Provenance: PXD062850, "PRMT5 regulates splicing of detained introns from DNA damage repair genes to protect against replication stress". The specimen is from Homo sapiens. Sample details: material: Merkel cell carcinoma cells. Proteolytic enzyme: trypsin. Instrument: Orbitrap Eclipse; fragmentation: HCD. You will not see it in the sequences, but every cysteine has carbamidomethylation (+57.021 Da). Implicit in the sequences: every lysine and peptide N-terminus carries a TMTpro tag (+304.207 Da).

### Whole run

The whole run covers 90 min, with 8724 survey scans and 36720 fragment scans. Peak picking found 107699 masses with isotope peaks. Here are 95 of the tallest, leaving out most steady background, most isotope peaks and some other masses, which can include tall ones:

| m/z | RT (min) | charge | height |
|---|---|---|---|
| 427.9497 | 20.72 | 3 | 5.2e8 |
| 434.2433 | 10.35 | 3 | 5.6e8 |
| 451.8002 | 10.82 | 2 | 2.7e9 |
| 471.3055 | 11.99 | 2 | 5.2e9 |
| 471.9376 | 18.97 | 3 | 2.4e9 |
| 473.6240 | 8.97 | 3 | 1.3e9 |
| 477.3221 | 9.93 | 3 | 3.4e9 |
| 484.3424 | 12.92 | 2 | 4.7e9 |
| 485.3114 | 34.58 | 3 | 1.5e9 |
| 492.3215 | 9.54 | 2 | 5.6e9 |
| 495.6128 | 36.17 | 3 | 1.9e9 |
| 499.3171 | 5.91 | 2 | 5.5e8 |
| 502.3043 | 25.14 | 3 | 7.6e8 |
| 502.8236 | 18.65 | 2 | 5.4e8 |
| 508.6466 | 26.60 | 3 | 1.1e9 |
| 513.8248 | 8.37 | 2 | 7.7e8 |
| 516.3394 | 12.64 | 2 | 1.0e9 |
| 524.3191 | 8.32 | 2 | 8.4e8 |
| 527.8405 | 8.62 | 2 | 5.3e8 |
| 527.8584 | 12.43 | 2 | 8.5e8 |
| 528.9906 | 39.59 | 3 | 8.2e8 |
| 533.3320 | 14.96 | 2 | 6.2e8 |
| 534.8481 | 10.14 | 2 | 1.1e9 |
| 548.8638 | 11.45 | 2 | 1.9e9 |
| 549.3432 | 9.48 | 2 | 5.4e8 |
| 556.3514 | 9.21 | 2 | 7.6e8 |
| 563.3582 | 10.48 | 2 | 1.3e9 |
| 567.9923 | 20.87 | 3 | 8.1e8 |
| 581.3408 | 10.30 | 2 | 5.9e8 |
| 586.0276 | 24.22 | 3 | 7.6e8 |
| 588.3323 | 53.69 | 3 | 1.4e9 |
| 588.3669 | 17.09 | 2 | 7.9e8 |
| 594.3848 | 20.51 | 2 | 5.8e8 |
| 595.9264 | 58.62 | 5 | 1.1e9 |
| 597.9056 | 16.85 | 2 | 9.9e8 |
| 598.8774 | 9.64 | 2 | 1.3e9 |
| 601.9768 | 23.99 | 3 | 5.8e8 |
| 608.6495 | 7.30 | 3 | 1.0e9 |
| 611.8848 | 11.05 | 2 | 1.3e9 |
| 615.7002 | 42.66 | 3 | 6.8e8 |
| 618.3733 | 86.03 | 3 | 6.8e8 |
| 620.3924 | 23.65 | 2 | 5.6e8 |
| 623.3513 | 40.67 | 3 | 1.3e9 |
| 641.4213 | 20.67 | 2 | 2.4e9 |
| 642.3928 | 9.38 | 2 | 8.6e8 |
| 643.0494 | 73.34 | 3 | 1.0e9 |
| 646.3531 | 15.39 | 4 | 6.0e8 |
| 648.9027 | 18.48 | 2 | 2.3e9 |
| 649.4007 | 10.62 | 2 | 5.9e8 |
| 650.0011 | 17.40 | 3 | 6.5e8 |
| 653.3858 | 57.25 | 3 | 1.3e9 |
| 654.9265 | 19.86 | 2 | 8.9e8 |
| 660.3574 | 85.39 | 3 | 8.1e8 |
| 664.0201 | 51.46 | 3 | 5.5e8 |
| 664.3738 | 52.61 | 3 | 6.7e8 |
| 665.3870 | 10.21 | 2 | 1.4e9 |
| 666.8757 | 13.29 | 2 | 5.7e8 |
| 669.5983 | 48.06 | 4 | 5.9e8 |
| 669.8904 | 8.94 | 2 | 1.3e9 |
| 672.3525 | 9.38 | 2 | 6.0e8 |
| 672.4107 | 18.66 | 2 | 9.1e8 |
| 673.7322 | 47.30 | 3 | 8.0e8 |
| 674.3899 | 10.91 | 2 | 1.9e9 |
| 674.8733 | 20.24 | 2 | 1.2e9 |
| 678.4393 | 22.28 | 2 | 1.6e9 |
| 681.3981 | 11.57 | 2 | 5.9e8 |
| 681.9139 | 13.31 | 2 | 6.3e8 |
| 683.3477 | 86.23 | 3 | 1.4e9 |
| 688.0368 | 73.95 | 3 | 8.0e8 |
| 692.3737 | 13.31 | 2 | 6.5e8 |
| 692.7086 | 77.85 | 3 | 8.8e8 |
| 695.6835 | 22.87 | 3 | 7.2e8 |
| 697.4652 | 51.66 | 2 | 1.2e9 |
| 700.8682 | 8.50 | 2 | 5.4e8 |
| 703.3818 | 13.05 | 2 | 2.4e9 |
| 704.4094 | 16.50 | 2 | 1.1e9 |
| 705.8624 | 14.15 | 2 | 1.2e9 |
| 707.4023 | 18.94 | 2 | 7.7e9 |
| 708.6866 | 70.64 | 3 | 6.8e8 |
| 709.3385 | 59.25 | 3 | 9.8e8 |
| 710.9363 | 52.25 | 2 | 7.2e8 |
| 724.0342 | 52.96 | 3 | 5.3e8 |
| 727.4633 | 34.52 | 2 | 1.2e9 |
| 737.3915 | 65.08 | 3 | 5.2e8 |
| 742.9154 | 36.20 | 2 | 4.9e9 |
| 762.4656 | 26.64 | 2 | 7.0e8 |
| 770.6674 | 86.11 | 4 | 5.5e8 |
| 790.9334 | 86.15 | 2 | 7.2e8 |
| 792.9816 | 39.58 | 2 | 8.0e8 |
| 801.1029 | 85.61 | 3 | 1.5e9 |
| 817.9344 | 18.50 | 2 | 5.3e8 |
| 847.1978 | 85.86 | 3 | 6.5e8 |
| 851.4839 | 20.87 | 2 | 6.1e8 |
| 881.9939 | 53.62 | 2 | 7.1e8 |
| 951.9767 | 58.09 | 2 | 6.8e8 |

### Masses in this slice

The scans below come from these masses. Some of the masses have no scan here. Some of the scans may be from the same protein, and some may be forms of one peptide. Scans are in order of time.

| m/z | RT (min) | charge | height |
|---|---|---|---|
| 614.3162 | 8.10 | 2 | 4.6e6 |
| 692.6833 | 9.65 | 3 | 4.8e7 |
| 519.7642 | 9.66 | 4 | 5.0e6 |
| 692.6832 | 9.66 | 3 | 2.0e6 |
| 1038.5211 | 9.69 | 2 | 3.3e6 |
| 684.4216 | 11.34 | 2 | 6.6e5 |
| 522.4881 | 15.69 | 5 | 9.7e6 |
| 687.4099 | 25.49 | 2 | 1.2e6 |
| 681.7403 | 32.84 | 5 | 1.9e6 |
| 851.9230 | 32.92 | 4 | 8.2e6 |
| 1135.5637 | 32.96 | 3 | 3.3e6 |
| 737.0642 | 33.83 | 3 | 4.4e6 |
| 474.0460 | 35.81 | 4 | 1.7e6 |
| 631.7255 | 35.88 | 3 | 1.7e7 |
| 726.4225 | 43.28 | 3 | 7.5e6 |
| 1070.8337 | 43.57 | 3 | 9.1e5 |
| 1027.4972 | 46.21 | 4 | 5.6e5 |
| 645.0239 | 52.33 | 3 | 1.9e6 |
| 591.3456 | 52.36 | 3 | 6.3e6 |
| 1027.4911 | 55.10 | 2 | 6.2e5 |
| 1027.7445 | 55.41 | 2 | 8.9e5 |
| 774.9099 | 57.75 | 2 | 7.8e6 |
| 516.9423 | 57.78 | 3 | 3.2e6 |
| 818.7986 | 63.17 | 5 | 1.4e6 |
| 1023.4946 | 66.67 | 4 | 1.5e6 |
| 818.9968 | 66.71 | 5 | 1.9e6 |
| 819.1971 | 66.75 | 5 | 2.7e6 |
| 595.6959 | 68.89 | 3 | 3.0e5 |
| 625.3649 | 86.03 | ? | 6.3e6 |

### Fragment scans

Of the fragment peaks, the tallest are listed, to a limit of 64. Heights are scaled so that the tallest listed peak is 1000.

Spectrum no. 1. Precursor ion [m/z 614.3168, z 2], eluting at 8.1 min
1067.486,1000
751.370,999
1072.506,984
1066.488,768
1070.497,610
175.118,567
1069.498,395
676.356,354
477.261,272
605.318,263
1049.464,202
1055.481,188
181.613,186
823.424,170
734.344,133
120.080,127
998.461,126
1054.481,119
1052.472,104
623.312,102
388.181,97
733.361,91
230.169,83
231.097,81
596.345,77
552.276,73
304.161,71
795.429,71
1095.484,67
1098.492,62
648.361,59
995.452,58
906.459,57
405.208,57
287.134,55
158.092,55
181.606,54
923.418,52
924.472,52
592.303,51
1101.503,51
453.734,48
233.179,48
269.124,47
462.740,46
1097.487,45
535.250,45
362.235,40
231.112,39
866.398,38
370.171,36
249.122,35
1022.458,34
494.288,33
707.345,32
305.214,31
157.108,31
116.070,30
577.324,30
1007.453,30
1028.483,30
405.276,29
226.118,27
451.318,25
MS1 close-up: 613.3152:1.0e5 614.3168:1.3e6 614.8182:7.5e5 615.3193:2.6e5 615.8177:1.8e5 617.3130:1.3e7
Peak annotations: 175.118 is y1, 304.161 is y2, 405.208 is y3, 552.276 is y4, 623.312 is y5, 751.370 is y6, 866.398 is y7, 362.235 is b1, 477.261 is b2, 605.318 is b3, 676.356 is b4, 823.424 is b5, 924.472 is b6, 157.108 is y1-H2O, 158.092 is y1-NH3, 287.134 is y2-NH3, 388.181 is y3-NH3, 535.250 is y4-NH3, 733.361 is y6-H2O, 734.344 is y6-NH3, 906.459 is b6-H2O, 577.324 is a3, 648.361 is a4, 795.429 is a5, 120.080 is imm. F, 305.214 is intact tag
Best candidate: GDQAFTER (0.99)

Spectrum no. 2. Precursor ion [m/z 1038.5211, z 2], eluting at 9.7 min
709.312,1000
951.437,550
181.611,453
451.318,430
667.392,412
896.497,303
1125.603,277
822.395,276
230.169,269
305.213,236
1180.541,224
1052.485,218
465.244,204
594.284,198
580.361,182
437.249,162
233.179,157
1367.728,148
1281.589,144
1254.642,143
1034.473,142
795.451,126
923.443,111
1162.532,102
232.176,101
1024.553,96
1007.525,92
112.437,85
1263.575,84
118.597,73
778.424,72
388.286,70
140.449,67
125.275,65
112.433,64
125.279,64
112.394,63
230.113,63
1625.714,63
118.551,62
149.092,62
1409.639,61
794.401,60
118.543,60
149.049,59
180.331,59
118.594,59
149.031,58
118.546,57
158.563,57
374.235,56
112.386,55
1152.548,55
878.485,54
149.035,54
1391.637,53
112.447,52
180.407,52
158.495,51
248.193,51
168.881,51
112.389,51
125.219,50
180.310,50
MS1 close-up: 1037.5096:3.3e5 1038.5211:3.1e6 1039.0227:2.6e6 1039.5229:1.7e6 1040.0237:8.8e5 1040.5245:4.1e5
Peak annotations: 451.318 is y1, 580.361 is y2, 667.392 is y3, 795.451 is y4, 896.497 is y5, 1024.553 is y6, 1125.603 is y7, 1254.642 is y8, 1367.728 is y9, 465.244 is b1, 594.284 is b2, 709.312 is b3, 822.395 is b4, 951.437 is b5, 1052.485 is b6, 1180.541 is b7, 1281.589 is b8, 1409.639 is b9, 1625.714 is b11, 778.424 is y4-NH3, 878.485 is y5-H2O, 1007.525 is y6-NH3, 1034.473 is b6-H2O, 1162.532 is b7-H2O, 1263.575 is b8-H2O, 1391.637 is b9-H2O, 437.249 is a1, 794.401 is a4, 923.443 is a5, 1152.548 is a7, 230.113 is internal TQ, 305.213 is intact tag
Best candidate: CEDLETQTQSEK (0.99)

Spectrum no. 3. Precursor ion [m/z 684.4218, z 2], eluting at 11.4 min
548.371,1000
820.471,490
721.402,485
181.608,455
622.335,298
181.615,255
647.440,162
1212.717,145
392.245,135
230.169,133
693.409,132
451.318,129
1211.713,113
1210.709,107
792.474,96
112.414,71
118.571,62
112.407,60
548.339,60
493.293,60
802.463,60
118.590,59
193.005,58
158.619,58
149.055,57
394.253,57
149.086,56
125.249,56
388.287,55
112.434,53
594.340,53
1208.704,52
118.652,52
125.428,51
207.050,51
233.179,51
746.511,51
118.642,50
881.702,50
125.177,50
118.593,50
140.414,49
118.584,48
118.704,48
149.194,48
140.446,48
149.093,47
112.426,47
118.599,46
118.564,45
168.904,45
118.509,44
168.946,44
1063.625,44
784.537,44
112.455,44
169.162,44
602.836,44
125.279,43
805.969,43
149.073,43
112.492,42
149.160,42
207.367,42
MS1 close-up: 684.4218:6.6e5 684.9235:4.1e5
Peak annotations: 451.318 is y1, 548.371 is y2, 647.440 is y3, 746.511 is y4, 392.245 is b1, 493.293 is b2, 622.335 is b3, 721.402 is b4, 820.471 is b5, 802.463 is b5-H2O, 594.340 is a3, 693.409 is a4, 792.474 is a5
Best candidate: STEVVPK (0.99)

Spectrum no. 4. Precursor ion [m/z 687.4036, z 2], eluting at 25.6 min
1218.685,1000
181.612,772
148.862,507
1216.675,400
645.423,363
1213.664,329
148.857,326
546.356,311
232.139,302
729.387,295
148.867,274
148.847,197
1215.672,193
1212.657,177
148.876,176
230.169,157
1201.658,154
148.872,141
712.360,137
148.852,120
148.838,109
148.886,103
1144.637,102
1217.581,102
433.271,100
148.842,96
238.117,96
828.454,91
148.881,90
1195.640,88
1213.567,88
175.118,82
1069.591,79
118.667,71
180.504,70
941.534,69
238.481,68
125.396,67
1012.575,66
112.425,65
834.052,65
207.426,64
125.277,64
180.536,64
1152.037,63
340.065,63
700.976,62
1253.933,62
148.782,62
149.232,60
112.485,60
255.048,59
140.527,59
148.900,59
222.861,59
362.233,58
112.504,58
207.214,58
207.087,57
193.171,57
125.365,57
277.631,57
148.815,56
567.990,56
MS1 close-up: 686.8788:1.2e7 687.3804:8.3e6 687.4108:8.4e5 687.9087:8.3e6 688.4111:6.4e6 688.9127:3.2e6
Peak annotations: 175.118 is y1, 232.139 is y2, 729.387 is y7, 828.454 is y8, 941.534 is y9, 1012.575 is y10, 362.233 is b1, 433.271 is b2, 546.356 is b3, 645.423 is b4, 712.360 is y7-NH3
Best candidate: GALVPSALEGR (0.99)

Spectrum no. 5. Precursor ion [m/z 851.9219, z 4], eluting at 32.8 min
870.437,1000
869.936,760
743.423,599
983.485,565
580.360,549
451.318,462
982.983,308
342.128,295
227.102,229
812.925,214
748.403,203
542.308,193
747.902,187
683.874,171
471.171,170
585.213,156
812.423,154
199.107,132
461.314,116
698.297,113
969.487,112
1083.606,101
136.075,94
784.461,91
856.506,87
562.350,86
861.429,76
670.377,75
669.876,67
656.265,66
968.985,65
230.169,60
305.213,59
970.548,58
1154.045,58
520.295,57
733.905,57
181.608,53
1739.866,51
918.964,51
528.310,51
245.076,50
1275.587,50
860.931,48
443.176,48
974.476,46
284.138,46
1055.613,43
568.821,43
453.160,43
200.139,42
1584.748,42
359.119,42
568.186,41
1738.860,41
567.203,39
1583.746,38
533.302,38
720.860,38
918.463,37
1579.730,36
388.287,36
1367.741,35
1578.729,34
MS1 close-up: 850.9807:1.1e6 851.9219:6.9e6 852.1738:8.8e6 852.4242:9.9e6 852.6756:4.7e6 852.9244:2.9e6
Peak annotations: 451.318 is y1, 580.360 is y2, 743.423 is y3, 856.506 is y4, 970.548 is y5, 720.860 is y9++, 461.314 is b1, 784.461 is b4, 1083.606 is b7, 542.308 is b7++, 683.874 is b9++, 747.902 is b10++, 812.423 is b11++, 1738.860 is b12, 869.936 is b12++, 918.463 is b13++, 982.983 is b14++, 562.350 is y2-H2O, 533.302 is b7-H2O++, 860.931 is b12-H2O++, 861.429 is b12-NH3++, 974.476 is b14-NH3++, 1055.613 is a7, 199.107 is internal PT, 227.102 is internal PE, 245.076 is internal ED, 284.138 is internal PW, 342.128 is internal EDP, 359.119 is internal DEN, 471.171 is internal EDPE, 585.213 is internal PEDEN, 656.265 is internal PWQED, 698.297 is internal PEDENL, 136.075 is imm. Y, 305.213 is intact tag, 748.403 is b10++ isotope, 812.925 is b11++ isotope, 870.437 is b12++ isotope, 918.964 is b13++ isotope, 983.485 is b14++ isotope, 1739.866 is b12 isotope
Best candidate: RPPEPTTPWQEDPEPEDENLYEK (0.99)

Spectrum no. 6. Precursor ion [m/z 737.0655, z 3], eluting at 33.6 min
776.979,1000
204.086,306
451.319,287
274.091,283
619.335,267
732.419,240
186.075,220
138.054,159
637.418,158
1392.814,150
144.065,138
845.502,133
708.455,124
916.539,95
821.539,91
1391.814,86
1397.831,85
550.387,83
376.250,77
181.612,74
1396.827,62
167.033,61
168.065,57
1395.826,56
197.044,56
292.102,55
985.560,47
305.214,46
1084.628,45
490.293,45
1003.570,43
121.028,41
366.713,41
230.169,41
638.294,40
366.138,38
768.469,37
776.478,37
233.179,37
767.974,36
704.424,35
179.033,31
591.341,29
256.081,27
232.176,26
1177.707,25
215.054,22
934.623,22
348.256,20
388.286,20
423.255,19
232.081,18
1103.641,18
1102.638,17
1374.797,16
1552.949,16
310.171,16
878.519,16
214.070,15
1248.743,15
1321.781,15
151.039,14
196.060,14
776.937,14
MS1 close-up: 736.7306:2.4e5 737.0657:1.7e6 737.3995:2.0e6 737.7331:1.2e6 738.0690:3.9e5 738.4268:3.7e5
Peak annotations: 451.319 is y1, 550.387 is y2, 637.418 is y3, 708.455 is y4, 821.539 is y5, 934.623 is y6, 1177.707 is y8, 376.250 is b1, 490.293 is b2, 619.335 is b3, 732.419 is b4, 845.502 is b5, 916.539 is b6, 1003.570 is b7, 1102.638 is b8, 985.560 is b7-H2O, 1084.628 is b8-H2O, 348.256 is a1, 591.341 is a3, 704.424 is a4, 138.054 is ox HexNAc fragment, 144.065 is ox HexNAc fragment, 168.065 is ox HexNAc-2H2O, 186.075 is ox HexNAc-H2O, 204.086 is ox HexNAc, 274.091 is ox NeuAc-H2O, 292.102 is ox NeuAc, 366.138 is ox HexHexNAc, 776.979 is Y0++, 878.519 is Y1++, 1552.949 is Y0, 305.214 is intact tag, 1103.641 is b8 isotope
Best candidate: ANEILAS[+656.2276]VK (0.90)

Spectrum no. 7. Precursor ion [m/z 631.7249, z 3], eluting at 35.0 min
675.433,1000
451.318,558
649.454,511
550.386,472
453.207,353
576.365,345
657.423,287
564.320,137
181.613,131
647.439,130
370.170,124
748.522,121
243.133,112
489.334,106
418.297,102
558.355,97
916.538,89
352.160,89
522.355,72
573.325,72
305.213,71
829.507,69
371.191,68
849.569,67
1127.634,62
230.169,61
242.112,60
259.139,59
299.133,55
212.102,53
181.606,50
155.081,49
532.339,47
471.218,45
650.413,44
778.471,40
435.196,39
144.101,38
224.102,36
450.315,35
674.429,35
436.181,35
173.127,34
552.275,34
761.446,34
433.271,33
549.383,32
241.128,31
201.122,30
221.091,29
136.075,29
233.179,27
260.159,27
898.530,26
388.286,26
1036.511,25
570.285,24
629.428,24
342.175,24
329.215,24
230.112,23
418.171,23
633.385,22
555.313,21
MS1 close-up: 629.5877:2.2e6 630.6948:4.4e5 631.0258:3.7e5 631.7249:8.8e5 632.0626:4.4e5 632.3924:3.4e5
Peak annotations: 451.318 is y1, 550.386 is y2, 649.454 is y3, 748.522 is y4, 849.569 is y5, 418.297 is b1, 489.334 is b2, 576.365 is b3, 675.433 is b4, 829.507 is b6, 916.538 is b7, 558.355 is b3-H2O, 657.423 is b4-H2O, 898.530 is b7-H2O, 1127.634 is b9-H2O, 647.439 is a4, 155.081 is internal PG, 173.127 is internal TV-CO, 201.122 is internal TV, 212.102 is internal QT-H2O, 224.102 is internal PGS-H2O, 230.112 is internal QT, 242.112 is internal PGS, 370.170 is internal PGSQ, 471.218 is internal PGSQT, 570.285 is internal PGSQTV, 305.213 is intact tag
Best candidate: LASVPGSQTVVVK (0.99)

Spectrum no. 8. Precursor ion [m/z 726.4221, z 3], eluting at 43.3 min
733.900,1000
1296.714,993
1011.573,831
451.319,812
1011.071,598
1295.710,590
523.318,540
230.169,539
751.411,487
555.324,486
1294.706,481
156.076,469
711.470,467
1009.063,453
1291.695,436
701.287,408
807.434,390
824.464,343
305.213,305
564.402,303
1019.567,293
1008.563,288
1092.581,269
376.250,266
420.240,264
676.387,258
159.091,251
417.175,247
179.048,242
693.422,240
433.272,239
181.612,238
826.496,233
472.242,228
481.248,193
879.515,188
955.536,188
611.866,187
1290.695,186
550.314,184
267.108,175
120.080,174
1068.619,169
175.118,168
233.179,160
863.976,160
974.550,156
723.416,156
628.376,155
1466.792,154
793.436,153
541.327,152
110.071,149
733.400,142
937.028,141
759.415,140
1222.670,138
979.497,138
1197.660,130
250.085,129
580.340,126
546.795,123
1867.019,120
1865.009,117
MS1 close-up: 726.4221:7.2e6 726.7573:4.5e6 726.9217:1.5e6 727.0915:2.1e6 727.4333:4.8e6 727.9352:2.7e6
Peak annotations: 451.319 is y1, 564.402 is y2, 711.470 is y3, 826.496 is y4, 955.536 is y5, 1068.619 is y6, 1197.660 is y7, 879.515 is y9++, 420.240 is b1, 555.324 is b4++, 611.866 is b5++, 676.387 is b6++, 1466.792 is b7, 733.900 is b7++, 807.434 is b8++, 863.976 is b9++, 120.080 is imm. F, 305.213 is intact tag
Best candidate: DKQELEDFIK (0.99)

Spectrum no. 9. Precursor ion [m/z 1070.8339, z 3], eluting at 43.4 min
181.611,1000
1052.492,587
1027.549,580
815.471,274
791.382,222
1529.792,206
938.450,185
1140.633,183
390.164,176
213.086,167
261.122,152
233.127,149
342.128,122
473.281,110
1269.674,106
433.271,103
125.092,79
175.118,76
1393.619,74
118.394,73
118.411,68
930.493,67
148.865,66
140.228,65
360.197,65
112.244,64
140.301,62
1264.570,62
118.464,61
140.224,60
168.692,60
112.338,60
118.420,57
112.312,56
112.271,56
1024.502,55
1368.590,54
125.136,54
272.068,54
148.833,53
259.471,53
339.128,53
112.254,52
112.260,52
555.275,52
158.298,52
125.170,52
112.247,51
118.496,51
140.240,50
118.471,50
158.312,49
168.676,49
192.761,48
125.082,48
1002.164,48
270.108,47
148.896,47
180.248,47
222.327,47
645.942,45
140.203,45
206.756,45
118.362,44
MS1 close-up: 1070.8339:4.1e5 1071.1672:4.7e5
Peak annotations: 175.118 is y1, 360.197 is y3, 473.281 is y4, 815.471 is y8, 930.493 is y9, 1027.549 is y10, 1140.633 is y11, 1269.674 is y12, 1529.792 is y14, 433.271 is b1, 791.382 is b4, 938.450 is b5, 1052.492 is b6, 1264.570 is b8, 1393.619 is b9, 1024.502 is a6, 213.086 is internal PD, 233.127 is internal PY-CO, 261.122 is internal PY, 270.108 is internal PDG, 342.128 is internal PDE, 390.164 is internal PYE, 555.275 is internal PDGSVV
Best candidate: QENDFNPDECQPYELPDGSVVINAR (0.99)

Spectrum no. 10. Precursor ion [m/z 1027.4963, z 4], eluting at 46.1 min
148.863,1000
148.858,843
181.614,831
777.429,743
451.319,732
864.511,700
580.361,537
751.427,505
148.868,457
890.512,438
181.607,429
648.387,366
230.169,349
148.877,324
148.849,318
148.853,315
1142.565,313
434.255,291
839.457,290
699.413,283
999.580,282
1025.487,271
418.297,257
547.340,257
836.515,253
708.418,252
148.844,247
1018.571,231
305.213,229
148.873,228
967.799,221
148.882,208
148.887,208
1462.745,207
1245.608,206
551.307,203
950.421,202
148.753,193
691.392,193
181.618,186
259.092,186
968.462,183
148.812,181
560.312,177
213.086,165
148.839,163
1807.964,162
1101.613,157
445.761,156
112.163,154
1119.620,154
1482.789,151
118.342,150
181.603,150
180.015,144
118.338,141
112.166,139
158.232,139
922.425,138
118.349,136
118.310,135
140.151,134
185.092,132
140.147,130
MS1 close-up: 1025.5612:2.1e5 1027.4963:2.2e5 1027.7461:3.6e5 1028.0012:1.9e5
Peak annotations: 451.319 is y1, 580.361 is y2, 708.418 is y3, 839.457 is y4, 1142.565 is y7, 418.297 is b1, 648.387 is b3, 777.429 is b4, 890.512 is b5, 1018.571 is b6, 1119.620 is b7, 691.392 is y3-NH3, 922.425 is y13-NH3++, 1101.613 is b7-H2O, 305.213 is intact tag
Best candidate: LTEELQTVENGYHDNPTLEVM[+15.9949]ETSSEMQEK picked at isotope +1 (0.70); LTEELQTVEN[+0.9840]GYHDNPTLEVM[+15.9949]ETSSEMQEK (0.15)
Either deamidation, or the instrument picked a heavier isotope.

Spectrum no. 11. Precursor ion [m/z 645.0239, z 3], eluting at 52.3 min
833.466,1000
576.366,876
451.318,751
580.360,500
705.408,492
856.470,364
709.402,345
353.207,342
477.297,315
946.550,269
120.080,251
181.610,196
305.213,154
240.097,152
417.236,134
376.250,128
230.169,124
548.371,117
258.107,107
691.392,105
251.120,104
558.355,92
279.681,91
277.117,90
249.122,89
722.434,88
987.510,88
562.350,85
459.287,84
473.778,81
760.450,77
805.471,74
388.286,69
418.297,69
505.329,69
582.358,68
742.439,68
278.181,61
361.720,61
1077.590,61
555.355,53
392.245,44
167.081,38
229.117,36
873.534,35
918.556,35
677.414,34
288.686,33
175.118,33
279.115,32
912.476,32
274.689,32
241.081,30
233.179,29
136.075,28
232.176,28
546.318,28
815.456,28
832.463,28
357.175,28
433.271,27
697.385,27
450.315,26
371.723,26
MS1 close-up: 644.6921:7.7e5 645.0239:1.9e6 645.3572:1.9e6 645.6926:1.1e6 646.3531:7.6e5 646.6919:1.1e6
Peak annotations: 451.318 is y1, 580.360 is y2, 709.402 is y3, 856.470 is y4, 987.510 is y5, 376.250 is b1, 477.297 is b2, 576.366 is b3, 705.408 is b4, 833.466 is b5, 946.550 is b6, 1077.590 is b7, 562.350 is y2-H2O, 691.392 is y3-H2O, 459.287 is b2-H2O, 558.355 is b3-H2O, 815.456 is b5-H2O, 548.371 is a3, 677.414 is a4, 805.471 is a5, 918.556 is a6, 229.117 is internal VE, 240.097 is internal EQ-H2O, 249.122 is internal FE-CO, 251.120 is internal MF-CO, 258.107 is internal EQ, 277.117 is internal FE, 279.115 is internal MF, 357.175 is internal VEQ, 120.080 is imm. F, 305.213 is intact tag
Best candidate: ATVEQLMFEEK (0.99)

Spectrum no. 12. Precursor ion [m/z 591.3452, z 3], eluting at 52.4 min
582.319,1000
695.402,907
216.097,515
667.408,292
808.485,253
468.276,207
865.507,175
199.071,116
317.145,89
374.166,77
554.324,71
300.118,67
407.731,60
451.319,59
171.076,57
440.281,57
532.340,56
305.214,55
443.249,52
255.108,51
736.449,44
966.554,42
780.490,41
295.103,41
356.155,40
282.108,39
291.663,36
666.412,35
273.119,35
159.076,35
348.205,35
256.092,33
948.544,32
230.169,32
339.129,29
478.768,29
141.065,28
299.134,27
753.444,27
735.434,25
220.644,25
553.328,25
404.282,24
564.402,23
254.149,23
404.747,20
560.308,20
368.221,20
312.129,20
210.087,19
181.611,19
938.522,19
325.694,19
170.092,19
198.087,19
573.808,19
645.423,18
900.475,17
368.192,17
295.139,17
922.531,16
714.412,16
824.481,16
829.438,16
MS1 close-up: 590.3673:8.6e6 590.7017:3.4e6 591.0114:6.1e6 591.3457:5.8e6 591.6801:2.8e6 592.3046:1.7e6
Peak annotations: 714.412 is y6, 829.438 is y7, 900.475 is y8, 404.282 is b1, 532.340 is b2, 645.423 is b3, 305.214 is intact tag
Best candidate: VQIQVADLSEIPR (0.90)

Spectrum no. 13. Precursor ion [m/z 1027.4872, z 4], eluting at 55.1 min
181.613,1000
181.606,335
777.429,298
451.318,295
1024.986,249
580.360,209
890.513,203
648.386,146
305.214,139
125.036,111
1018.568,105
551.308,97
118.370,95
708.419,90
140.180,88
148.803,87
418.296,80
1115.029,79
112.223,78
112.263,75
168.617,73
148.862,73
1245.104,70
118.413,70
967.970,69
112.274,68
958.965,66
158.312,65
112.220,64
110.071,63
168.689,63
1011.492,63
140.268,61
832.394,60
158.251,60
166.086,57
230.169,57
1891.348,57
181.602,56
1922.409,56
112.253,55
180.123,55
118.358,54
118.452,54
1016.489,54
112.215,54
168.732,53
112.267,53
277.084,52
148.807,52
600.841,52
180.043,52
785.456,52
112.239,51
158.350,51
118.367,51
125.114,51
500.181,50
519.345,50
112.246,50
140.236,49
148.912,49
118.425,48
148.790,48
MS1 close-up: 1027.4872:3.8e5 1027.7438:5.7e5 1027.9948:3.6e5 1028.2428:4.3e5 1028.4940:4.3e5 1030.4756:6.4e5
Peak annotations: 451.318 is y1, 580.360 is y2, 708.419 is y3, 418.296 is b1, 519.345 is b2, 648.386 is b3, 777.429 is b4, 890.513 is b5, 1018.568 is b6, 967.970 is b14++, 1024.986 is b15++, 1245.104 is b19++, 958.965 is b14-H2O++, 1115.029 is b17-H2O++, 1011.492 is prec-CH4SO++++, 110.071 is imm. H, 305.214 is intact tag
Best candidate: LTEELQTVEN[+0.9840]GYHDNPTLEVMETSSEM[+15.9949]QEK (0.50); LTEELQTVEN[+0.9840]GYHDNPTLEVM[+15.9949]ETSSEMQEK (0.35)
The peaks do not settle the modification site.

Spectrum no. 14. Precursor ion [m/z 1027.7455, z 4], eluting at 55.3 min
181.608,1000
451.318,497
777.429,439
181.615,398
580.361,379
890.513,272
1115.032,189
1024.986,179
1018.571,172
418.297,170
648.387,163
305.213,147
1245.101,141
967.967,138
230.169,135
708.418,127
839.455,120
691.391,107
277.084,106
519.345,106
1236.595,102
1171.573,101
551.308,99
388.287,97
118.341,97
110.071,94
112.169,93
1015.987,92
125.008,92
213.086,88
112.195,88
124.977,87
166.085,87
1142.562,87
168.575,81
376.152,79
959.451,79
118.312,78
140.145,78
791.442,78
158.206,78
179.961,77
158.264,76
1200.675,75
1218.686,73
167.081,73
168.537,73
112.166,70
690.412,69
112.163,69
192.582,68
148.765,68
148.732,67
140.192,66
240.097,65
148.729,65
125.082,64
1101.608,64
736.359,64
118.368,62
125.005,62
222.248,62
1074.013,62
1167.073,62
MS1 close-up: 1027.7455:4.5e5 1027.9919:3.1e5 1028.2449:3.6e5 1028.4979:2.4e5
Peak annotations: 451.318 is y1, 580.361 is y2, 708.418 is y3, 839.455 is y4, 1142.562 is y7, 418.297 is b1, 519.345 is b2, 648.387 is b3, 777.429 is b4, 890.513 is b5, 1018.571 is b6, 1218.686 is b8, 967.967 is b14++, 1024.986 is b15++, 1245.101 is b19++, 690.412 is y3-H2O, 691.391 is y3-NH3, 1101.608 is b7-H2O, 1200.675 is b8-H2O, 959.451 is b14-NH3++, 1015.987 is b15-H2O++, 1115.032 is b17-H2O++, 1171.573 is b18-H2O++, 1236.595 is b19-NH3++, 277.084 is internal M[+15.9949]E, 376.152 is internal EVM[+15.9949], 110.071 is imm. H, 305.213 is intact tag
Best candidate: LTEELQTVEN[+0.9840]GYHDNPTLEVM[+15.9949]ETSSEMQEK picked at isotope +1 (0.90)

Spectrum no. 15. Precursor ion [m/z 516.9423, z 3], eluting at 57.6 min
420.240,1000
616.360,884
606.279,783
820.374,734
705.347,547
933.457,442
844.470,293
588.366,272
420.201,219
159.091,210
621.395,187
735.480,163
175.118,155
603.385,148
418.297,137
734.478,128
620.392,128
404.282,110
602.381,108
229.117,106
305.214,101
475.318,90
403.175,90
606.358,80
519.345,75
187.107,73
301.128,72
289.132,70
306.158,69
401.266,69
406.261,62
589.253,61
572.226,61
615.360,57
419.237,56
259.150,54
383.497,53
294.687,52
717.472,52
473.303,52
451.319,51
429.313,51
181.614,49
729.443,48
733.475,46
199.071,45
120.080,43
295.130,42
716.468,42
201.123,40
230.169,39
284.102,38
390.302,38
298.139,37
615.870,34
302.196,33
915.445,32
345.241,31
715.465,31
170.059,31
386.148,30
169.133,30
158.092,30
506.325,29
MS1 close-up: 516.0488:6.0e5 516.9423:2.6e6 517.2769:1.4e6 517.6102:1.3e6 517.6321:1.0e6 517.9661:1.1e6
Peak annotations: 175.118 is y1, 306.158 is y2, 420.201 is y3, 606.279 is y4, 705.347 is y5, 820.374 is y6, 933.457 is y7, 420.240 is b1, 616.360 is b3, 729.443 is b4, 844.470 is b5, 158.092 is y1-NH3, 289.132 is y2-NH3, 403.175 is y3-NH3, 589.253 is y4-NH3, 295.130 is y4-NH3++, 915.445 is y7-H2O, 588.366 is a3, 201.123 is internal LD-CO, 229.117 is internal LD, 301.128 is internal WN, 159.091 is imm. W, 305.214 is intact tag
Best candidate: DPVLDVWNMR (0.99)

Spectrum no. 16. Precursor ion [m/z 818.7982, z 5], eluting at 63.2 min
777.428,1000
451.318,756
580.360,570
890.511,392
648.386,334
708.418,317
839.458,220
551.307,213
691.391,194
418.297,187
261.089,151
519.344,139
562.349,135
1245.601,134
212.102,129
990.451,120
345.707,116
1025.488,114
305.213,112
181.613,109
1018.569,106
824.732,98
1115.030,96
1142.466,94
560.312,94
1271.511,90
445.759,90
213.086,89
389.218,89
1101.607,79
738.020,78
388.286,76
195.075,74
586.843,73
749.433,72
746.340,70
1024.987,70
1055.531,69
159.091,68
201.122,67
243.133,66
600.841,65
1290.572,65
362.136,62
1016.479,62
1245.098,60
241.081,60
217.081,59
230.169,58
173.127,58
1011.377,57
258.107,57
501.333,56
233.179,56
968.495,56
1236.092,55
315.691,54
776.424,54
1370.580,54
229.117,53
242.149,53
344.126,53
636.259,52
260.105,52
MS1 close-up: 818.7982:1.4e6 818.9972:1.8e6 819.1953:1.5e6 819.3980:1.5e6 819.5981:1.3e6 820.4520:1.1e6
Peak annotations: 451.318 is y1, 580.360 is y2, 708.418 is y3, 839.458 is y4, 968.495 is y5, 1055.531 is y6, 418.297 is b1, 519.344 is b2, 648.386 is b3, 777.428 is b4, 890.511 is b5, 1018.569 is b6, 562.349 is y2-H2O, 691.391 is y3-NH3, 345.707 is y3-H2O++, 501.333 is b2-H2O, 1101.607 is b7-H2O, 1115.030 is b17-NH3++, 1236.092 is b19-NH3++, 749.433 is a4, 173.127 is internal TV-CO, 201.122 is internal TV, 212.102 is internal NP, 217.081 is internal SE, 229.117 is internal VE, 242.149 is internal LQ, 243.133 is internal EL, 258.107 is internal QE, 260.105 is internal MQ, 261.089 is internal ME, 344.126 is internal MET-H2O, 362.136 is internal MET, 305.213 is intact tag
Best candidate: LTEELQTVENGYHDNPTLEVMETSSEMQEK (0.90)

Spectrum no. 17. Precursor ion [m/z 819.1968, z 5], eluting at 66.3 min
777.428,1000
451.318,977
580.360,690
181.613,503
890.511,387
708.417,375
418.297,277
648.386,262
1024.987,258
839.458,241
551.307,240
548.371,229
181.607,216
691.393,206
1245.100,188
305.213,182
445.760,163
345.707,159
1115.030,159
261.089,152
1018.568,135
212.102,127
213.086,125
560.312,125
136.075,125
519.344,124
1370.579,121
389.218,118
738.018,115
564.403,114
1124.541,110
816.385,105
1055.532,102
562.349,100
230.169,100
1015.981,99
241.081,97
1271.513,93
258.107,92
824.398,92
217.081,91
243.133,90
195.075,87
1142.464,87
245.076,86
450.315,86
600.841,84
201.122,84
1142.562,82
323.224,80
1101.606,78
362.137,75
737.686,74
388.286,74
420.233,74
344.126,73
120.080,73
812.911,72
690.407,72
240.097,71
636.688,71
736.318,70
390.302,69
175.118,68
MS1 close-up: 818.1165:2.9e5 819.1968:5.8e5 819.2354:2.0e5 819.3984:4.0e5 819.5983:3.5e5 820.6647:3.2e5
Peak annotations: 451.318 is y1, 580.360 is y2, 708.417 is y3, 839.458 is y4, 420.233 is y4++, 1055.532 is y6, 1142.562 is y7, 418.297 is b1, 519.344 is b2, 648.386 is b3, 777.428 is b4, 890.511 is b5, 1018.568 is b6, 1024.987 is b15++, 1245.100 is b19++, 562.349 is y2-H2O, 690.407 is y3-H2O, 691.393 is y3-NH3, 345.707 is y3-H2O++, 1101.606 is b7-H2O, 1015.981 is b15-H2O++, 1115.030 is b17-H2O++, 390.302 is a1, 201.122 is internal TV, 212.102 is internal NP, 217.081 is internal SE, 240.097 is internal QE-H2O, 243.133 is internal EL, 245.076 is internal EN[+0.9840], 258.107 is internal QE, 261.089 is internal ME, 344.126 is internal MET-H2O, 362.137 is internal MET, 136.075 is imm. Y, 305.213 is intact tag
Best candidate: LTEELQTVEN[+0.9840]GYHDNPTLEVMETSSEMQEK picked at isotope +1 (0.75); LTEELQTVENGYHDN[+0.9840]PTLEVMETSSEMQEK picked at isotope +1 (0.15)

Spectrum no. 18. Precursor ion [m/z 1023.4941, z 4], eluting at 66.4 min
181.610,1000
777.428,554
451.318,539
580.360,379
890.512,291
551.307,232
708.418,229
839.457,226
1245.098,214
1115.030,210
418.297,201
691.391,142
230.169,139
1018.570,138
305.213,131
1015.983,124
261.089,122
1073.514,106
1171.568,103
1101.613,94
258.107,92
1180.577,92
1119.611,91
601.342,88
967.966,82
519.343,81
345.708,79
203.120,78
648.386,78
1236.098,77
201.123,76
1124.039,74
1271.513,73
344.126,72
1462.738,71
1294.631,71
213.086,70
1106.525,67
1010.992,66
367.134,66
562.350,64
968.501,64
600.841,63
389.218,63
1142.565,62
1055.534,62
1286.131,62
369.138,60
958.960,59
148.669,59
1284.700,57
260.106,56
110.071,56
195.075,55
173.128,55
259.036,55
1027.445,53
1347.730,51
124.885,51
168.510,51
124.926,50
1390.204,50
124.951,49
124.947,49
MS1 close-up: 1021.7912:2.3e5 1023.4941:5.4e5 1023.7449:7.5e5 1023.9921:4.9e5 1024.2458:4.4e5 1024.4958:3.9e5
Relative to scan 16, the neutral mass is about 0.99 Da heavier. Shared peaks include scan 16's b5, b6, y1, y2, y3, y4, y5 and y6.
Peak annotations: 451.318 is y1, 580.360 is y2, 708.418 is y3, 839.457 is y4, 968.501 is y5, 1055.534 is y6, 1142.565 is y7, 418.297 is b1, 519.343 is b2, 648.386 is b3, 777.428 is b4, 890.512 is b5, 1018.570 is b6, 1119.611 is b7, 1347.730 is b9, 967.966 is b14++, 1073.514 is b16++, 1124.039 is b17++, 1180.577 is b18++, 1245.098 is b19++, 1294.631 is b20++, 562.350 is y2-H2O, 691.391 is y3-NH3, 345.708 is y3-H2O++, 1101.613 is b7-H2O, 958.960 is b14-H2O++, 1015.983 is b15-H2O++, 1115.030 is b17-H2O++, 1171.568 is b18-H2O++, 1236.098 is b19-H2O++, 1286.131 is b20-NH3++, 173.128 is internal TV-CO, 201.123 is internal TV, 258.107 is internal QE, 260.106 is internal MQ, 261.089 is internal ME, 367.134 is internal HDN, 110.071 is imm. H, 305.213 is intact tag
Best candidate: LTEELQTVEN[+0.9840]GYHDNPTLEVMETSSEMQEK (0.90)

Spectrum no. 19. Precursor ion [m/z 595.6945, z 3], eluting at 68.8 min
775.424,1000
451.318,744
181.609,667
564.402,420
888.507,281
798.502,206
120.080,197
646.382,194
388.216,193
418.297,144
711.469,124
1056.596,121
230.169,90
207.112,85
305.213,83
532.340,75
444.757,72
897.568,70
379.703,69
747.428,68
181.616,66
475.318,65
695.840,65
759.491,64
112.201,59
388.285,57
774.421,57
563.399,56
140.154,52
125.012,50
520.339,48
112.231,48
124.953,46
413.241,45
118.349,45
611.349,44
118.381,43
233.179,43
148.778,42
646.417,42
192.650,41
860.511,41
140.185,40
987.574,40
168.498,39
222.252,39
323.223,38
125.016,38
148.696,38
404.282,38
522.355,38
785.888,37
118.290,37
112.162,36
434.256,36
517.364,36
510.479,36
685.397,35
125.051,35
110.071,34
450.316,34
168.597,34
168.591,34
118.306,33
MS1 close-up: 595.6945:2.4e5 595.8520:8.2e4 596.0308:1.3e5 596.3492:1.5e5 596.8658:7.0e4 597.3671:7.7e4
Peak annotations: 451.318 is y1, 564.402 is y2, 711.469 is y3, 798.502 is y4, 897.568 is y5, 418.297 is b1, 475.318 is b2, 532.340 is b3, 646.382 is b4, 775.424 is b5, 888.507 is b6, 987.574 is b7, 1056.596 is b8-H2O, 747.428 is a5, 860.511 is a6, 120.080 is imm. F, 305.213 is intact tag
Best candidate: LGGNEIVSFLK (0.99)

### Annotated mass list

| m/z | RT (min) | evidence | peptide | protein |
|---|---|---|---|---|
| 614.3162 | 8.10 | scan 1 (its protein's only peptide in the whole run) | GDQAFTER | MAPKAPK2 (or a close relative) (rests on one peptide) |
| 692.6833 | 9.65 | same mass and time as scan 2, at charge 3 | CEDLETQTQSEK | PODXL |
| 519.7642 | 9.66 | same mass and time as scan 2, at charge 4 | CEDLETQTQSEK | PODXL |
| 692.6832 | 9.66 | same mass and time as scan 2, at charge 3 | CEDLETQTQSEK | PODXL |
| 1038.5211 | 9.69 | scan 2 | CEDLETQTQSEK | PODXL |
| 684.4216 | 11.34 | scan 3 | STEVVPK | NSD3 |
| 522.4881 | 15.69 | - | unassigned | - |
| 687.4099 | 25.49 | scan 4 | GALVPSALEGR | NSD3 |
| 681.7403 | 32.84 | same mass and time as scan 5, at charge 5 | RPPEPTTPWQEDPEPEDENLYEK | NDUFB11 |
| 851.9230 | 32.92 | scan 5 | RPPEPTTPWQEDPEPEDENLYEK | NDUFB11 |
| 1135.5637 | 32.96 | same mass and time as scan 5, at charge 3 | RPPEPTTPWQEDPEPEDENLYEK | NDUFB11 |
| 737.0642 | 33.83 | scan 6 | ANEILAS[+656.2276]VK | PODXL |
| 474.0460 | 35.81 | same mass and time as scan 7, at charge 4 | LASVPGSQTVVVK | PODXL |
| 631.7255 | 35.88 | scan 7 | LASVPGSQTVVVK | PODXL |
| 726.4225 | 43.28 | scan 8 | DKQELEDFIK | RABEP1 |
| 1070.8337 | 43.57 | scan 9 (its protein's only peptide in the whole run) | QENDFNPDECQPYELPDGSVVINAR | NEU1 (rests on one peptide) |
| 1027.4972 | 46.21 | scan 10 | LTEELQTVENGYHDNPTLEVM[+15.9949]ETSSEMQEK picked at isotope +1 (uncertain) | PODXL |
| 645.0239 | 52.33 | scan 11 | ATVEQLMFEEK | RABEP1 |
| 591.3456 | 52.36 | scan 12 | VQIQVADLSEIPR | NSD3 |
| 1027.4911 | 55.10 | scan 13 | LTEELQTVEN[+0.9840]GYHDNPTLEVMETSSEM[+15.9949]QEK (site uncertain) | PODXL |
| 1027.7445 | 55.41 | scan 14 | LTEELQTVEN[+0.9840]GYHDNPTLEVM[+15.9949]ETSSEMQEK picked at isotope +1 | PODXL |
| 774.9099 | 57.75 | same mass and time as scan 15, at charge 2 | DPVLDVWNMR | NDUFB11 |
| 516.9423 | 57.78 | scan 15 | DPVLDVWNMR | NDUFB11 |
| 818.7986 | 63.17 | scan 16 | LTEELQTVENGYHDNPTLEVMETSSEMQEK | PODXL |
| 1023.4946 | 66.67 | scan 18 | LTEELQTVEN[+0.9840]GYHDNPTLEVMETSSEMQEK | PODXL |
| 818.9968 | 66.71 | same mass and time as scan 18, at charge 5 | LTEELQTVEN[+0.9840]GYHDNPTLEVMETSSEMQEK | PODXL |
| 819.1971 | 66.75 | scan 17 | LTEELQTVEN[+0.9840]GYHDNPTLEVMETSSEMQEK picked at isotope +1 (uncertain) | PODXL |
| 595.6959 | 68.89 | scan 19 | LGGNEIVSFLK | DPM1 |
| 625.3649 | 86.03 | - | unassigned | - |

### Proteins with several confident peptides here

- Scans 2, 6, 7, 10, 13, 14, 16, 17 and 18: 4 peptides of Podocalyxin (PODXL, O00592). These scans cover residues 71-79, 344-355, 399-411 and 496-525 of its 558 residues.
- Scans 3, 4 and 12: 3 peptides of Histone-lysine N-methyltransferase NSD3 (NSD3, Q9BZ95). These scans cover residues 590-596, 1085-1097 and 1392-1402 of its 1437 residues.
- Scans 5 and 15: 2 peptides of NADH dehydrogenase [ubiquinone] 1 beta subcomplex subunit 11, mitochondrial (NDUFB11, Q9NX14). These scans cover residues 47-69 and 79-88 of its 153 residues.
- Scans 8 and 11: 2 peptides of Rab GTPase-binding effector protein 1 (RABEP1, Q15276). These scans cover residues 577-586 and 791-801 of its 862 residues.